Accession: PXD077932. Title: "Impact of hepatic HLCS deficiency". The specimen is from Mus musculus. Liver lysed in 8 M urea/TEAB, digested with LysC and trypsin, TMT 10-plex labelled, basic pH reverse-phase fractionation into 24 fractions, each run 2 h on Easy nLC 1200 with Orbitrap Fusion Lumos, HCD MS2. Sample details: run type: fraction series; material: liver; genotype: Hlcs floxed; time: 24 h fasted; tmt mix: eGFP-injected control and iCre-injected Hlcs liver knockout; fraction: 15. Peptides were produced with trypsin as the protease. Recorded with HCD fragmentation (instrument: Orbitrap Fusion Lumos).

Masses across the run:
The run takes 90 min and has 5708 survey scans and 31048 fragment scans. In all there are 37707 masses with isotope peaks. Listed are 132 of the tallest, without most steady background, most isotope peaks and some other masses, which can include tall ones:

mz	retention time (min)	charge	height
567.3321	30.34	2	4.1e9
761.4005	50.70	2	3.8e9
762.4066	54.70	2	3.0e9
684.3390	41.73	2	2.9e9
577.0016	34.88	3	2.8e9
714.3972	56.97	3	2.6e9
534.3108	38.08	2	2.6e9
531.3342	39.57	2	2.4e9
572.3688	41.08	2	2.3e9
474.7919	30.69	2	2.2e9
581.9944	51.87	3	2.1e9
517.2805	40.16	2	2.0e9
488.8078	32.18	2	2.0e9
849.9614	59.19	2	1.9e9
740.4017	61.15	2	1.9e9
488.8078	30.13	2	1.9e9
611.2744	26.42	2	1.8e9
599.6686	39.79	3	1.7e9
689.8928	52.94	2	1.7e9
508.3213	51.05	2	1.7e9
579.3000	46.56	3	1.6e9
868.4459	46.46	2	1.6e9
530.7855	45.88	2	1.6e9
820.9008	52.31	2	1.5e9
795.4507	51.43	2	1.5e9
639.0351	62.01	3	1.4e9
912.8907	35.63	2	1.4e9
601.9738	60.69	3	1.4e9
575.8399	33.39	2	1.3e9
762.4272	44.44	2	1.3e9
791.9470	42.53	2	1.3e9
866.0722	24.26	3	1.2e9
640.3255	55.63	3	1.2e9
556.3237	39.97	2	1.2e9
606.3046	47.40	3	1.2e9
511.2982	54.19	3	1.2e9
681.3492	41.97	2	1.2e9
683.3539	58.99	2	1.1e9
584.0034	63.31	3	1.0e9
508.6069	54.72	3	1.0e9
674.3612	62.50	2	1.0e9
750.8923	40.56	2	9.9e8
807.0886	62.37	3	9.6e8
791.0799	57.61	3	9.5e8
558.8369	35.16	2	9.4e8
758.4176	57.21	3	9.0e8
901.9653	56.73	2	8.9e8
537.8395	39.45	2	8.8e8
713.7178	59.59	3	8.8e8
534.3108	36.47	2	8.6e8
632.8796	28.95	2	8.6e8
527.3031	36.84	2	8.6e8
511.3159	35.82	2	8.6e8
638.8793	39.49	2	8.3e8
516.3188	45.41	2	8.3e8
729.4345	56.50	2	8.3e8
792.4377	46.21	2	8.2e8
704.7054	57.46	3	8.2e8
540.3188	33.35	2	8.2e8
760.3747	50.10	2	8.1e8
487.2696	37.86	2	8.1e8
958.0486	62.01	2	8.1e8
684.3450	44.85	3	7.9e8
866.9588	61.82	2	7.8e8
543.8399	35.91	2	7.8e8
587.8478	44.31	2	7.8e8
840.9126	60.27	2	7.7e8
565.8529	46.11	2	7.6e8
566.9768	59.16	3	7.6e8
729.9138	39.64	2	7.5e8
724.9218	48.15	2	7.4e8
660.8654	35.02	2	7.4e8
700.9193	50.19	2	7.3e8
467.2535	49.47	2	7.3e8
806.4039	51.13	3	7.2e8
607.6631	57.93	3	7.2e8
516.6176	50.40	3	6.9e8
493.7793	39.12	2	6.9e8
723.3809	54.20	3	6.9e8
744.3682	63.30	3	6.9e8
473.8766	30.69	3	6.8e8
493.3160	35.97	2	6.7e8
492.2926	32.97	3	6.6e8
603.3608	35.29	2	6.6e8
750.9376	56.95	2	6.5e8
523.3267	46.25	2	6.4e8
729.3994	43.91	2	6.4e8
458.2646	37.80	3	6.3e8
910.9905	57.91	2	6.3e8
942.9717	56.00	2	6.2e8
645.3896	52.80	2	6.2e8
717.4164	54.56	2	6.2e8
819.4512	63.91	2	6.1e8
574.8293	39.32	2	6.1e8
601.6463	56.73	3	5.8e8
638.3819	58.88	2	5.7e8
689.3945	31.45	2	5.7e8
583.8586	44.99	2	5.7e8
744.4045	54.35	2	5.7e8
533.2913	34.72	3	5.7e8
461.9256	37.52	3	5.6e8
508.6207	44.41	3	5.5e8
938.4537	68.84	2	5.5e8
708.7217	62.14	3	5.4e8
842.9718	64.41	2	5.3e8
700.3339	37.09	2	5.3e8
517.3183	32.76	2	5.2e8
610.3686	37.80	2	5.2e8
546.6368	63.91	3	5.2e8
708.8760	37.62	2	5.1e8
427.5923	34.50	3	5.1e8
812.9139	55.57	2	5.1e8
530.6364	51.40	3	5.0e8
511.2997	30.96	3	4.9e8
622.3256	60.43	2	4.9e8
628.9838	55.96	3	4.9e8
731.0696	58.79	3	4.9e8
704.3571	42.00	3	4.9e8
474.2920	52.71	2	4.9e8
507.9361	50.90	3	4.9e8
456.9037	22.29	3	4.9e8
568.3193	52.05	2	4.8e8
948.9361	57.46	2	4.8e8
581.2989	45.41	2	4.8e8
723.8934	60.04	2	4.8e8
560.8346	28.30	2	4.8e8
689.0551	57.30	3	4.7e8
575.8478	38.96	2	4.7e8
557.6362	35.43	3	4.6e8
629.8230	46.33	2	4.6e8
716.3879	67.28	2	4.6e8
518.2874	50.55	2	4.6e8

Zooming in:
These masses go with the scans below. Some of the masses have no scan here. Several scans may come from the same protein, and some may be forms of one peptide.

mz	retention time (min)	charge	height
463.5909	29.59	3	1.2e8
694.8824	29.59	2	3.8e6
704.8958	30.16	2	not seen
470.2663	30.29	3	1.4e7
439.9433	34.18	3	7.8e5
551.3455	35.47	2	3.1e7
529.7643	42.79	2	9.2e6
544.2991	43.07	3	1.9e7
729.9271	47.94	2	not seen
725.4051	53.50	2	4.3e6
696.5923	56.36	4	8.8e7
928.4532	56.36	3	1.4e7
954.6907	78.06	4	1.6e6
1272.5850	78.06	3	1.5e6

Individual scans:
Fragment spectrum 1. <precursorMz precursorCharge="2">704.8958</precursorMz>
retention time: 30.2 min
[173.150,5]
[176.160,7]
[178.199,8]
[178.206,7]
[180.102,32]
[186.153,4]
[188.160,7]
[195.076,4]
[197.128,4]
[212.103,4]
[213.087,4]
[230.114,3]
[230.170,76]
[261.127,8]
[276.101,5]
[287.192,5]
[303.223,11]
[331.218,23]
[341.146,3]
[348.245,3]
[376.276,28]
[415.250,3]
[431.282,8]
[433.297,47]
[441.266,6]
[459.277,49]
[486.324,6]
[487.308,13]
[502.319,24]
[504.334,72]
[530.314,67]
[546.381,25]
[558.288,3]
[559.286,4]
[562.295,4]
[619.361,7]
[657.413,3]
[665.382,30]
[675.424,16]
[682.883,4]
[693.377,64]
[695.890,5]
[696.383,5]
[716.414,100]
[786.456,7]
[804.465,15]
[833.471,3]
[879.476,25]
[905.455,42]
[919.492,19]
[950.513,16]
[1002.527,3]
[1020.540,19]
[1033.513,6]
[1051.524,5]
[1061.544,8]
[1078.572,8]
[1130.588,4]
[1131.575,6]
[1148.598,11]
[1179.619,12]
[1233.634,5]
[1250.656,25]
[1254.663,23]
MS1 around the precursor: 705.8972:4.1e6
Putative peptide: (+229.16)-TQAYPDQK(+229.16)
Certainty: 99%
Ions assigned: 376.28 [y1], 504.33 [y2], 619.36 [y3], 716.41 [y4], 879.48 [y5], 950.51 [y6], 1078.57 [y7], 331.22 [b1], 459.28 [b2], 530.31 [b3], 693.38 [b4], 905.46 [b6], 1033.51 [b7], 486.32 [y2-H2O], 487.31 [y2-NH3], 1061.54 [y7-NH3], 441.27 [b2-H2O], 303.22 [a1], 431.28 [a2], 502.32 [a3], 665.38 [a4], 695.89 [precursor-H2O^2], 696.38 [precursor-NH3^2], 213.09 [internal PD], 341.15 [internal PDQ], 230.17 [cleaved tag]

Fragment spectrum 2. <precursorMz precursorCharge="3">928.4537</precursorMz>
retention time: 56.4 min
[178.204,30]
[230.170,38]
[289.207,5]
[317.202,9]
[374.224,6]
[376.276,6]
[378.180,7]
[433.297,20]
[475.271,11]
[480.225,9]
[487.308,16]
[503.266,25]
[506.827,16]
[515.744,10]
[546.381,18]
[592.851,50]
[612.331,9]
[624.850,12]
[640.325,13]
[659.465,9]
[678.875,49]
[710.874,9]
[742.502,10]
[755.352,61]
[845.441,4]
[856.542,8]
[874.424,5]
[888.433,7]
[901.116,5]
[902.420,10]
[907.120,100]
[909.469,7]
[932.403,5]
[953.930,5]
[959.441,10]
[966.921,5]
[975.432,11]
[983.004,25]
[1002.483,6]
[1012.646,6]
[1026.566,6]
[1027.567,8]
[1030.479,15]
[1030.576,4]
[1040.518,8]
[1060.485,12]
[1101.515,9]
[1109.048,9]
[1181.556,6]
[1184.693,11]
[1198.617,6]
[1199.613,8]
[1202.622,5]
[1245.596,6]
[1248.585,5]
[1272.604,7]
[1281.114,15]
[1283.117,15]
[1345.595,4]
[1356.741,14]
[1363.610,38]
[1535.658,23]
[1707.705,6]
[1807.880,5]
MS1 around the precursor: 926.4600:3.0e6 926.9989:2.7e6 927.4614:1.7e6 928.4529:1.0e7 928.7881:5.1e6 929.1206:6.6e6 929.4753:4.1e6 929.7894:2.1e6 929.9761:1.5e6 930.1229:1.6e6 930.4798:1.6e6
Putative peptide: (+229.16)-SGEHDFGAAFDGDGDRNM(+15.99)ILGK(+229.16)
Certainty: 99%
Ions assigned: 376.28 [y1], 433.30 [y2], 546.38 [y3], 659.47 [y4], 624.85 [y9^2], 710.87 [y11^2], 317.20 [b1], 374.22 [b2], 503.27 [b3], 640.33 [b4], 755.35 [b5], 378.18 [b5^2], 902.42 [b6], 959.44 [b7], 480.23 [b7^2], 1030.48 [b8], 515.74 [b8^2], 1101.52 [b9], 1248.59 [b10], 1363.61 [b11], 1535.66 [b13], 1707.71 [b15], 932.40 [b16^2], 742.50 [y5-CH4SO], 856.54 [y6-CH4SO], 1012.65 [y7-CH4SO], 1184.69 [y9-CH4SO], 592.85 [y9-CH4SO^2], 1356.74 [y11-CH4SO], 678.88 [y11-CH4SO^2], 1807.88 [y15-NH3], 1345.60 [b11-H2O], 289.21 [a1], 475.27 [a3], 612.33 [a4], 874.42 [a6], 1002.48 [a8], 907.12 [precursor-CH4SO^3], 230.17 [cleaved tag]

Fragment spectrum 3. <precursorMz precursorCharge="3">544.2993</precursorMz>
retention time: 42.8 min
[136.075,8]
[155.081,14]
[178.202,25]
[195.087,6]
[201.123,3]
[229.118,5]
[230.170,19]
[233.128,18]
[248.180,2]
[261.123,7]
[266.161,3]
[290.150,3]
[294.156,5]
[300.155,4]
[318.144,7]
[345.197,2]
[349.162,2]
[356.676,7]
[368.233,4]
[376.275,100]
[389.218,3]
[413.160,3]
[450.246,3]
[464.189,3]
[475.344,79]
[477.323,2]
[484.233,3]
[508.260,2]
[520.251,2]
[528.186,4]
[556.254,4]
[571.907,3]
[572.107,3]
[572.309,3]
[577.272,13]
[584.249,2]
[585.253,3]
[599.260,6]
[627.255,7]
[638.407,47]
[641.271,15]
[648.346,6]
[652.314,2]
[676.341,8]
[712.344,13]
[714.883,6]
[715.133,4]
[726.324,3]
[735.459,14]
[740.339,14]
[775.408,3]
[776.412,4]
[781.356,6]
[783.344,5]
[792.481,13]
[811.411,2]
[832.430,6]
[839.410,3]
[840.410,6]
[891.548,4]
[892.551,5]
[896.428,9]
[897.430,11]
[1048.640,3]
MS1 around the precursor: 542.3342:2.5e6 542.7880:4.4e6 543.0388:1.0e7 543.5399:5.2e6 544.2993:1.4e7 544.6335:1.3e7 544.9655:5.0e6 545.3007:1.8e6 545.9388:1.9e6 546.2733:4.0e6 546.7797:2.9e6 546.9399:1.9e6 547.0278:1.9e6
Putative peptide: IDAM(+15.99)HGVVGPYVK(+229.16)
Certainty: 95%
Other candidates: IDAMH(+15.99)GVVGPYVK(+229.16) (5%)
Ions assigned (best match): 376.28 [y1], 475.34 [y2], 638.41 [y3], 735.46 [y4], 368.23 [y4^2], 792.48 [y5], 891.55 [y6], 229.12 [b2], 300.16 [b3], 584.25 [b5], 641.27 [b6], 740.34 [b7], 839.41 [b8], 896.43 [b9], 520.25 [b5-CH4SO], 577.27 [b6-CH4SO], 676.34 [b7-CH4SO], 775.41 [b8-CH4SO], 832.43 [b9-CH4SO], 201.12 [a2], 556.25 [a5], 712.34 [a7], 811.41 [a8], 155.08 [internal GP], 195.09 [internal HG], 233.13 [internal PY-CO], 261.12 [internal PY], 294.16 [internal HGV], 318.14 [internal GPY], 413.16 [internal AM(+15.99)HG], 136.08 [Y immonium], 230.17 [cleaved tag]

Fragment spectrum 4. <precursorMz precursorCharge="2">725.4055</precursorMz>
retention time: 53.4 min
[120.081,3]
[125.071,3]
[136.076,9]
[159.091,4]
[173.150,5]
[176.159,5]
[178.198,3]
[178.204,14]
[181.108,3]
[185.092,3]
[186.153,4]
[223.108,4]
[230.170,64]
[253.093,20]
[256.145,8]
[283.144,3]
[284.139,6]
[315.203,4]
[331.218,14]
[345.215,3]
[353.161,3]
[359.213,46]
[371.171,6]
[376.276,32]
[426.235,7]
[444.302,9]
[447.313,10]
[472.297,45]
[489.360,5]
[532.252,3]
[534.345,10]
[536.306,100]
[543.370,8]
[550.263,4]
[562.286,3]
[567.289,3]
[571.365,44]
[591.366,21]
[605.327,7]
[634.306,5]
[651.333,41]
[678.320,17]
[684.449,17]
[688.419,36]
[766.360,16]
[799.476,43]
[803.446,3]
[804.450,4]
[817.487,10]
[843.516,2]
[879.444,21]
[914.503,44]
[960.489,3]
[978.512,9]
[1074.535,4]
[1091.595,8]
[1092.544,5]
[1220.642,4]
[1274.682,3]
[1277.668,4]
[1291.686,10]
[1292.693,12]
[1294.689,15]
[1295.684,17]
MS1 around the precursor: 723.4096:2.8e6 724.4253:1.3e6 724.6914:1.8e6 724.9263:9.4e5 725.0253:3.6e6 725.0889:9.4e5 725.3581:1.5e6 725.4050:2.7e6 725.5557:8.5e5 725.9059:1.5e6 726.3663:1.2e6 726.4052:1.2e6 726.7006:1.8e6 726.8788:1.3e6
Putative peptide: (+229.16)-ELVLDN(+0.98)C(+57.02)K(+229.16)
Certainty: 99%
Ions assigned: 376.28 [y1], 536.31 [y2], 651.33 [y3], 766.36 [y4], 879.44 [y5], 978.51 [y6], 1091.60 [y7], 359.21 [b1], 472.30 [b2], 571.37 [b3], 684.45 [b4], 799.48 [b5], 914.50 [b6], 1074.54 [b7], 634.31 [y3-NH3], 331.22 [a1], 444.30 [a2], 543.37 [a3], 230.17 [cleaved tag]

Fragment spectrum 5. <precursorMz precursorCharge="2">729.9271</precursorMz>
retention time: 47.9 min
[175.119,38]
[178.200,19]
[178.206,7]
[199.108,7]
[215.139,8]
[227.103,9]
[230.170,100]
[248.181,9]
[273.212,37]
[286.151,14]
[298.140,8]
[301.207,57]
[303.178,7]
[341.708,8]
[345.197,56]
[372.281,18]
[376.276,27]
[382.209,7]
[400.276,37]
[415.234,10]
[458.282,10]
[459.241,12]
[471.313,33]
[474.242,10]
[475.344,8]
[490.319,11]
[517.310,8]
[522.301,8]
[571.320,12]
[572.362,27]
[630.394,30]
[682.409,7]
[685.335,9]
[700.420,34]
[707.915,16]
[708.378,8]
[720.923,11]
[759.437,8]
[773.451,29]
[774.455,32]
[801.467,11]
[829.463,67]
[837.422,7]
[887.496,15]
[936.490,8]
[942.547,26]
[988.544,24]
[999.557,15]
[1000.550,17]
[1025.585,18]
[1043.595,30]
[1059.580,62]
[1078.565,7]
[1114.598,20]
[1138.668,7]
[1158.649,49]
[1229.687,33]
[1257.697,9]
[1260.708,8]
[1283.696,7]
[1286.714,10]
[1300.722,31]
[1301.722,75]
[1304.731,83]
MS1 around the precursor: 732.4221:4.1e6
Putative peptide: (+229.16)-AVATQELTLQR
Certainty: 99%
Ions assigned: 175.12 [y1], 303.18 [y2], 517.31 [y4], 630.39 [y5], 759.44 [y6], 887.50 [y7], 988.54 [y8], 1059.58 [y9], 1158.65 [y10], 301.21 [b1], 400.28 [b2], 471.31 [b3], 572.36 [b4], 700.42 [b5], 829.46 [b6], 942.55 [b7], 1043.60 [b8], 286.15 [y2-NH3], 571.32 [y10-NH3^2], 682.41 [b5-H2O], 1025.59 [b8-H2O], 1138.67 [b9-H2O], 273.21 [a1], 372.28 [a2], 801.47 [a6], 720.92 [precursor-H2O^2], 215.14 [internal LT], 230.17 [cleaved tag]

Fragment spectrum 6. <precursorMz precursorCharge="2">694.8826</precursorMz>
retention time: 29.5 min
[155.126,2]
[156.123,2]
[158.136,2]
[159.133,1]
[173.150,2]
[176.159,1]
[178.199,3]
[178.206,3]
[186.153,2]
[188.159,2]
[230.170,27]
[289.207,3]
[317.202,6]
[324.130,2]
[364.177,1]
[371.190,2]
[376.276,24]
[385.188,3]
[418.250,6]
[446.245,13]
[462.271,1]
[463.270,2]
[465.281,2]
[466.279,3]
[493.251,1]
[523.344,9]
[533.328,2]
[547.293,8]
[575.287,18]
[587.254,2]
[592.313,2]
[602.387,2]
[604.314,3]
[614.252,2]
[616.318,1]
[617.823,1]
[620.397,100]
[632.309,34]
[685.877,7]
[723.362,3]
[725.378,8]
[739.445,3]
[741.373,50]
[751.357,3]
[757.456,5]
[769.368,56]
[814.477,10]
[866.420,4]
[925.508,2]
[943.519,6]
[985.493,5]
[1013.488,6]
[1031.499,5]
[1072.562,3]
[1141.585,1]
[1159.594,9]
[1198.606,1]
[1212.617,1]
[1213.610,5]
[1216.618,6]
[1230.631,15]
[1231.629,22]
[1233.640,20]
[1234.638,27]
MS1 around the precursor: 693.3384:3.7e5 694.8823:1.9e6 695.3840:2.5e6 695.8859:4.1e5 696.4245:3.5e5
Putative peptide: (+229.16)-SEEGHPFK(+229.16)
Certainty: 99%
Ions assigned: 376.28 [y1], 523.34 [y2], 620.40 [y3], 757.46 [y4], 814.48 [y5], 943.52 [y6], 1072.56 [y7], 317.20 [b1], 446.25 [b2], 575.29 [b3], 632.31 [b4], 769.37 [b5], 385.19 [b5^2], 866.42 [b6], 1013.49 [b7], 602.39 [y3-H2O], 739.45 [y4-H2O], 925.51 [y6-H2O], 751.36 [b5-H2O], 289.21 [a1], 418.25 [a2], 547.29 [a3], 604.31 [a4], 741.37 [a5], 985.49 [a7], 685.88 [precursor-H2O^2], 324.13 [internal EGH], 230.17 [cleaved tag]

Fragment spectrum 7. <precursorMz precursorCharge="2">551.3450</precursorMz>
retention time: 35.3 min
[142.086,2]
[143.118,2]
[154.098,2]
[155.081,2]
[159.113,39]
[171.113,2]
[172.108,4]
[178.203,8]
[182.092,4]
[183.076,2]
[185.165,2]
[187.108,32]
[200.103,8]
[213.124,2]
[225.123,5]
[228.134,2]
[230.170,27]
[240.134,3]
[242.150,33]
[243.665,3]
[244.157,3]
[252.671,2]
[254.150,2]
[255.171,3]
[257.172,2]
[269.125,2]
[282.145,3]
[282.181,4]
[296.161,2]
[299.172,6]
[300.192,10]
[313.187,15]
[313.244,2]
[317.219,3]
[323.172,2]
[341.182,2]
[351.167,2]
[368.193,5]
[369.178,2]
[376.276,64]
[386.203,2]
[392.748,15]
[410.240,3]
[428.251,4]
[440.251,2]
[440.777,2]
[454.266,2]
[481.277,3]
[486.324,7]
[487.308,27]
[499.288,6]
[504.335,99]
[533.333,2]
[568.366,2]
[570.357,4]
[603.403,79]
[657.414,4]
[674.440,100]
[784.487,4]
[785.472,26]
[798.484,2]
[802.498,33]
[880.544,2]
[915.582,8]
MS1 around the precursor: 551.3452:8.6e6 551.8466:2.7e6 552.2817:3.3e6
Putative peptide: SVIQAVQK(+229.16)
Certainty: 50%
Other candidates: SVLQAVQK(+229.16) (50%)
Ions assigned (best match): 376.28 [y1], 504.34 [y2], 603.40 [y3], 674.44 [y4], 802.50 [y5], 915.58 [y6], 187.11 [b2], 300.19 [b3], 428.25 [b4], 499.29 [b5], 486.32 [y2-H2O], 487.31 [y2-NH3], 657.41 [y4-NH3], 785.47 [y5-NH3], 282.18 [b3-H2O], 410.24 [b4-H2O], 481.28 [b5-H2O], 159.11 [a2], 143.12 [internal AV-CO], 171.11 [internal AV], 172.11 [internal QA-CO], 200.10 [internal QA], 228.13 [internal VQ], 242.15 [internal IQ], 299.17 [internal QAV], 313.19 [internal IQA], 230.17 [cleaved tag]

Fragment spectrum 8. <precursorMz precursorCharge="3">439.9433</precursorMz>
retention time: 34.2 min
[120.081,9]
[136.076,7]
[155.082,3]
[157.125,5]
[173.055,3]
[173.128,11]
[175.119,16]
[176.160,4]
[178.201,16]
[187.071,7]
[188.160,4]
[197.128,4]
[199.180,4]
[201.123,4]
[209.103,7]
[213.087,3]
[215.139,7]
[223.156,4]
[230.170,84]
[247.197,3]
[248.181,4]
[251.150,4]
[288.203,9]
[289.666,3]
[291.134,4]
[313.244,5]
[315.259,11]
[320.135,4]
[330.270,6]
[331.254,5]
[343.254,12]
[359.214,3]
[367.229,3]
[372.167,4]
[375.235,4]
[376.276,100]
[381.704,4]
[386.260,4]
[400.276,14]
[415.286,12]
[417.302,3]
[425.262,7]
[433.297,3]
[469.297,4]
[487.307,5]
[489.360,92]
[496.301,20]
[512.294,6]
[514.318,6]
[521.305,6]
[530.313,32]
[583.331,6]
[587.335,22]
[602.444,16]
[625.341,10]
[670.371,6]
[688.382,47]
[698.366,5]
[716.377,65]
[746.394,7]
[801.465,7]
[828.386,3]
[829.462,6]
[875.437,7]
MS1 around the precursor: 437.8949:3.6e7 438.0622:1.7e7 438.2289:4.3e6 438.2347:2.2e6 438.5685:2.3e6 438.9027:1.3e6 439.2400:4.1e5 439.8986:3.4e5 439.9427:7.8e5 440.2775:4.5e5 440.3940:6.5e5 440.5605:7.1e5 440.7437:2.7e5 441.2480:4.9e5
Putative peptide: K(+229.16)GDGEILK(+229.16)
Certainty: 80%
Other candidates: (+229.16)-TGAQELLK(+229.16) (10%)
Ions assigned (best match): 376.28 [y1], 489.36 [y2], 602.44 [y3], 415.29 [b2], 530.31 [b3], 587.34 [b4], 716.38 [b5], 829.46 [b6], 698.37 [b5-H2O], 330.27 [a1], 688.38 [a5], 801.47 [a6], 173.06 [internal GD], 187.07 [internal GE], 230.17 [cleaved tag]

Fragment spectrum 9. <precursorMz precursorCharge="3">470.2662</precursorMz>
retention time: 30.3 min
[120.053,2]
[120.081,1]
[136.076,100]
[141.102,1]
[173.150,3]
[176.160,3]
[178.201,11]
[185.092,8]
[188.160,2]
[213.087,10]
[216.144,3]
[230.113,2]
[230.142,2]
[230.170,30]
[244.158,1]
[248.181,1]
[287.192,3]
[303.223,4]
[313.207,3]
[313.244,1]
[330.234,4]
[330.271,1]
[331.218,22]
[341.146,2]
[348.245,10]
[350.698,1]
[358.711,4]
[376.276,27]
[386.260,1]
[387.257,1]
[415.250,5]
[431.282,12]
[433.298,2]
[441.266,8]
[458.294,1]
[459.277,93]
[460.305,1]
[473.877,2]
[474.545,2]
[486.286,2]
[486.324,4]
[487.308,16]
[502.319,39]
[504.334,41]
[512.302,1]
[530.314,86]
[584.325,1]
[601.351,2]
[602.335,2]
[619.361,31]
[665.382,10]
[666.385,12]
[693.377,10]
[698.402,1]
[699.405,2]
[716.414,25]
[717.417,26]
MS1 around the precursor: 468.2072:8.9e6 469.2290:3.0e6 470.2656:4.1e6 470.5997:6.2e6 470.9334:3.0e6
The same neutral mass as scan 1, in a different charge state and at about the same time. Recurring here: scan 1's b1, b2, b3, b4, y1, y2, y3 and y4.
Putative peptide: (+229.16)-TQAYPDQK(+229.16)
Certainty: 99%
Ions assigned: 376.28 [y1], 504.33 [y2], 619.36 [y3], 716.41 [y4], 358.71 [y4^2], 331.22 [b1], 459.28 [b2], 530.31 [b3], 693.38 [b4], 486.32 [y2-H2O], 487.31 [y2-NH3], 244.16 [y2-NH3^2], 601.35 [y3-H2O], 602.34 [y3-NH3], 698.40 [y4-H2O], 441.27 [b2-H2O], 512.30 [b3-H2O], 303.22 [a1], 431.28 [a2], 502.32 [a3], 665.38 [a4], 185.09 [internal PD-CO], 213.09 [internal PD], 341.15 [internal PDQ], 136.08 [Y immonium], 230.17 [cleaved tag]

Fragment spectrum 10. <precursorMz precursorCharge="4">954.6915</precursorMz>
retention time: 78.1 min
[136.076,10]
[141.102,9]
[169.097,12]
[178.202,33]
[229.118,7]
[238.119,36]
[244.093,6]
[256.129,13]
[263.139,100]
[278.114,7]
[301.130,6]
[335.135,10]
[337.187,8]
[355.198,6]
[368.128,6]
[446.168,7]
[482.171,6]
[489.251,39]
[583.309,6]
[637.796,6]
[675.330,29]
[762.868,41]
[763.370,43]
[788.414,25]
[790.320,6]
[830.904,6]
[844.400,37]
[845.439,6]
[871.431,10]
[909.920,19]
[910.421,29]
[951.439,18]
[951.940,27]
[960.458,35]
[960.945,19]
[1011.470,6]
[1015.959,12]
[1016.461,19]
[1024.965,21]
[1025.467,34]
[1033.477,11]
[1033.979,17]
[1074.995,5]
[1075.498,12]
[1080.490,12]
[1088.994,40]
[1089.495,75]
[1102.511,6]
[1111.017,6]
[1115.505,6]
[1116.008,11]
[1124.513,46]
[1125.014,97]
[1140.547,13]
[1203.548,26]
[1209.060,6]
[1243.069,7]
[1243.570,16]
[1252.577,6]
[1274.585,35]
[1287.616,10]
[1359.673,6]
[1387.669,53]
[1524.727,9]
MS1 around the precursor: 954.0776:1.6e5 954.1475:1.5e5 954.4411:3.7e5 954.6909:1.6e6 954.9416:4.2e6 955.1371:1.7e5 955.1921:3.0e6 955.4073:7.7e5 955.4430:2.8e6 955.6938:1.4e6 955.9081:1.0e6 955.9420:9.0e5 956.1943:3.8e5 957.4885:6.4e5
Putative peptide: (+229.16)-GSDWLGDQDAIHYMTEQAPASVVELENYGM(+15.99)PF
Certainty: 85%
Ions assigned: 263.14 [y2], 489.25 [b3], 675.33 [b4], 788.41 [b5], 845.44 [b6], 960.46 [b7], 1203.55 [b9], 1274.59 [b10], 1387.67 [b11], 1524.73 [b12], 762.87 [b12^2], 844.40 [b13^2], 909.92 [b14^2], 1024.97 [b16^2], 1088.99 [b17^2], 1124.51 [b18^2], 951.44 [b15-H2O^2], 1015.96 [b16-H2O^2], 1080.49 [b17-NH3^2], 1115.51 [b18-H2O^2], 1116.01 [b18-NH3^2], 1243.07 [b21-H2O^2], 1243.57 [b21-NH3^2], 1359.67 [a11], 141.10 [internal AP-CO], 169.10 [internal AP], 229.12 [internal VE], 238.12 [internal PAS-H2O], 244.09 [internal DQ], 256.13 [internal PAS], 278.11 [internal NY], 301.13 [internal HY], 335.14 [internal NYG], 355.20 [internal PASV], 368.13 [internal YGM(+15.99)], 482.17 [internal NYGM(+15.99)], 583.31 [internal PASVVE], 136.08 [Y immonium], 763.37 [b12^2 iso1], 910.42 [b14^2 iso1], 951.94 [b15-H2O^2 iso1], 1016.46 [b16-H2O^2 iso1], 1025.47 [b16^2 iso1], 1089.50 [b17^2 iso1], 1125.01 [b18^2 iso1]

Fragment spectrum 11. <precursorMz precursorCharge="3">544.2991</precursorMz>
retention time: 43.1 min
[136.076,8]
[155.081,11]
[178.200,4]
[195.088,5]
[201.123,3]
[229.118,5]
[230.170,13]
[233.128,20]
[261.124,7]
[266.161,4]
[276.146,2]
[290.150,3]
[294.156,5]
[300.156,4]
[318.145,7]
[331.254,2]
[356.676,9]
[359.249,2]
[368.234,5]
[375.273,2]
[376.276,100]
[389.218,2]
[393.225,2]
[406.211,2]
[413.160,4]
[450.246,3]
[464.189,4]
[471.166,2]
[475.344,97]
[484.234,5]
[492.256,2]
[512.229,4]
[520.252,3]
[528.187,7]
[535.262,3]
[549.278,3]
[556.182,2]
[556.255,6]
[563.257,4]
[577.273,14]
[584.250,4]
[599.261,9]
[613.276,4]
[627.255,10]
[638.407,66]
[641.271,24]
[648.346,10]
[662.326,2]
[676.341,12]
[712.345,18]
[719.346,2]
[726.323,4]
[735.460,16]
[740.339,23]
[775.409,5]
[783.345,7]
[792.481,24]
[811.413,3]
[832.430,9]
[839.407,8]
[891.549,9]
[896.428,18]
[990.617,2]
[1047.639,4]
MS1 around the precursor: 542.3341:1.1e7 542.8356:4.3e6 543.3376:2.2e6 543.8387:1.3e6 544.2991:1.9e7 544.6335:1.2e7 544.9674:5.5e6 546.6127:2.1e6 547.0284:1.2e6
The same precursor as scan 3 and at about the same time. Recurring here: that scan's b9, y1, y2, y3, y4, y4^2, y5 and y6.
Putative peptide: IDAM(+15.99)HGVVGPYVK(+229.16)
Certainty: 95%
Other candidates: IDAMH(+15.99)GVVGPYVK(+229.16) (5%)
Ions assigned (best match): 376.28 [y1], 475.34 [y2], 638.41 [y3], 735.46 [y4], 368.23 [y4^2], 792.48 [y5], 891.55 [y6], 990.62 [y7], 1047.64 [y8], 229.12 [b2], 300.16 [b3], 584.25 [b5], 641.27 [b6], 740.34 [b7], 839.41 [b8], 896.43 [b9], 359.25 [y1-NH3], 520.25 [b5-CH4SO], 577.27 [b6-CH4SO], 676.34 [b7-CH4SO], 775.41 [b8-CH4SO], 832.43 [b9-CH4SO], 201.12 [a2], 556.26 [a5], 613.28 [a6], 712.35 [a7], 811.41 [a8], 155.08 [internal GP], 195.09 [internal HG], 233.13 [internal PY-CO], 261.12 [internal PY], 294.16 [internal HGV], 318.15 [internal GPY], 393.23 [internal HGVV], 413.16 [internal AM(+15.99)HG], 471.17 [internal DAM(+15.99)H], 136.08 [Y immonium], 230.17 [cleaved tag]

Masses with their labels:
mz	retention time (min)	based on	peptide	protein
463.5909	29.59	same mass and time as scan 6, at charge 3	(+229.16)-SEEGHPFK(+229.16)	Rtn3
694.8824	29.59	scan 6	(+229.16)-SEEGHPFK(+229.16)	Rtn3
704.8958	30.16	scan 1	(+229.16)-TQAYPDQK(+229.16)	Pgm1
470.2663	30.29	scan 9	(+229.16)-TQAYPDQK(+229.16)	Pgm1
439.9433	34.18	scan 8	K(+229.16)GDGEILK(+229.16) (uncertain)	Ahsa2, if the peptide is right
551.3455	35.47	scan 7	SVIQAVQK(+229.16) (I or L uncertain)	Rtn3 (or a close relative)
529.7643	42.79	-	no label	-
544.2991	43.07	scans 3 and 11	IDAM(+15.99)HGVVGPYVK(+229.16) (site uncertain)	Pgm1
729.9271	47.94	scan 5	(+229.16)-AVATQELTLQR	Ahsa2
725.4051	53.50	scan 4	(+229.16)-ELVLDN(+0.98)C(+57.02)K(+229.16)	Anp32a (or a close relative)
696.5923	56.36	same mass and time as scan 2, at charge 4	(+229.16)-SGEHDFGAAFDGDGDRNM(+15.99)ILGK(+229.16)	Pgm1
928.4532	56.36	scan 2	(+229.16)-SGEHDFGAAFDGDGDRNM(+15.99)ILGK(+229.16)	Pgm1
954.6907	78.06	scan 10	(+229.16)-GSDWLGDQDAIHYMTEQAPASVVELENYGM(+15.99)PF	Sdha
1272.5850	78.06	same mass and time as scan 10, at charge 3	(+229.16)-GSDWLGDQDAIHYMTEQAPASVVELENYGM(+15.99)PF	Sdha

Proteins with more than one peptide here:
- Scans 1, 2, 3, 9 and 11: 3 peptides of Phosphoglucomutase-1 (Pgm1, Q9D0F9). These scans cover residues 9-16, 222-234 and 278-299 of its 562 residues.
- Scans 6 and 7: 2 peptides of Reticulon-3 (Rtn3, Q9ES97). These scans cover residues 830-845 of its 964 residues. 1 of the peptides could also come from a close relative.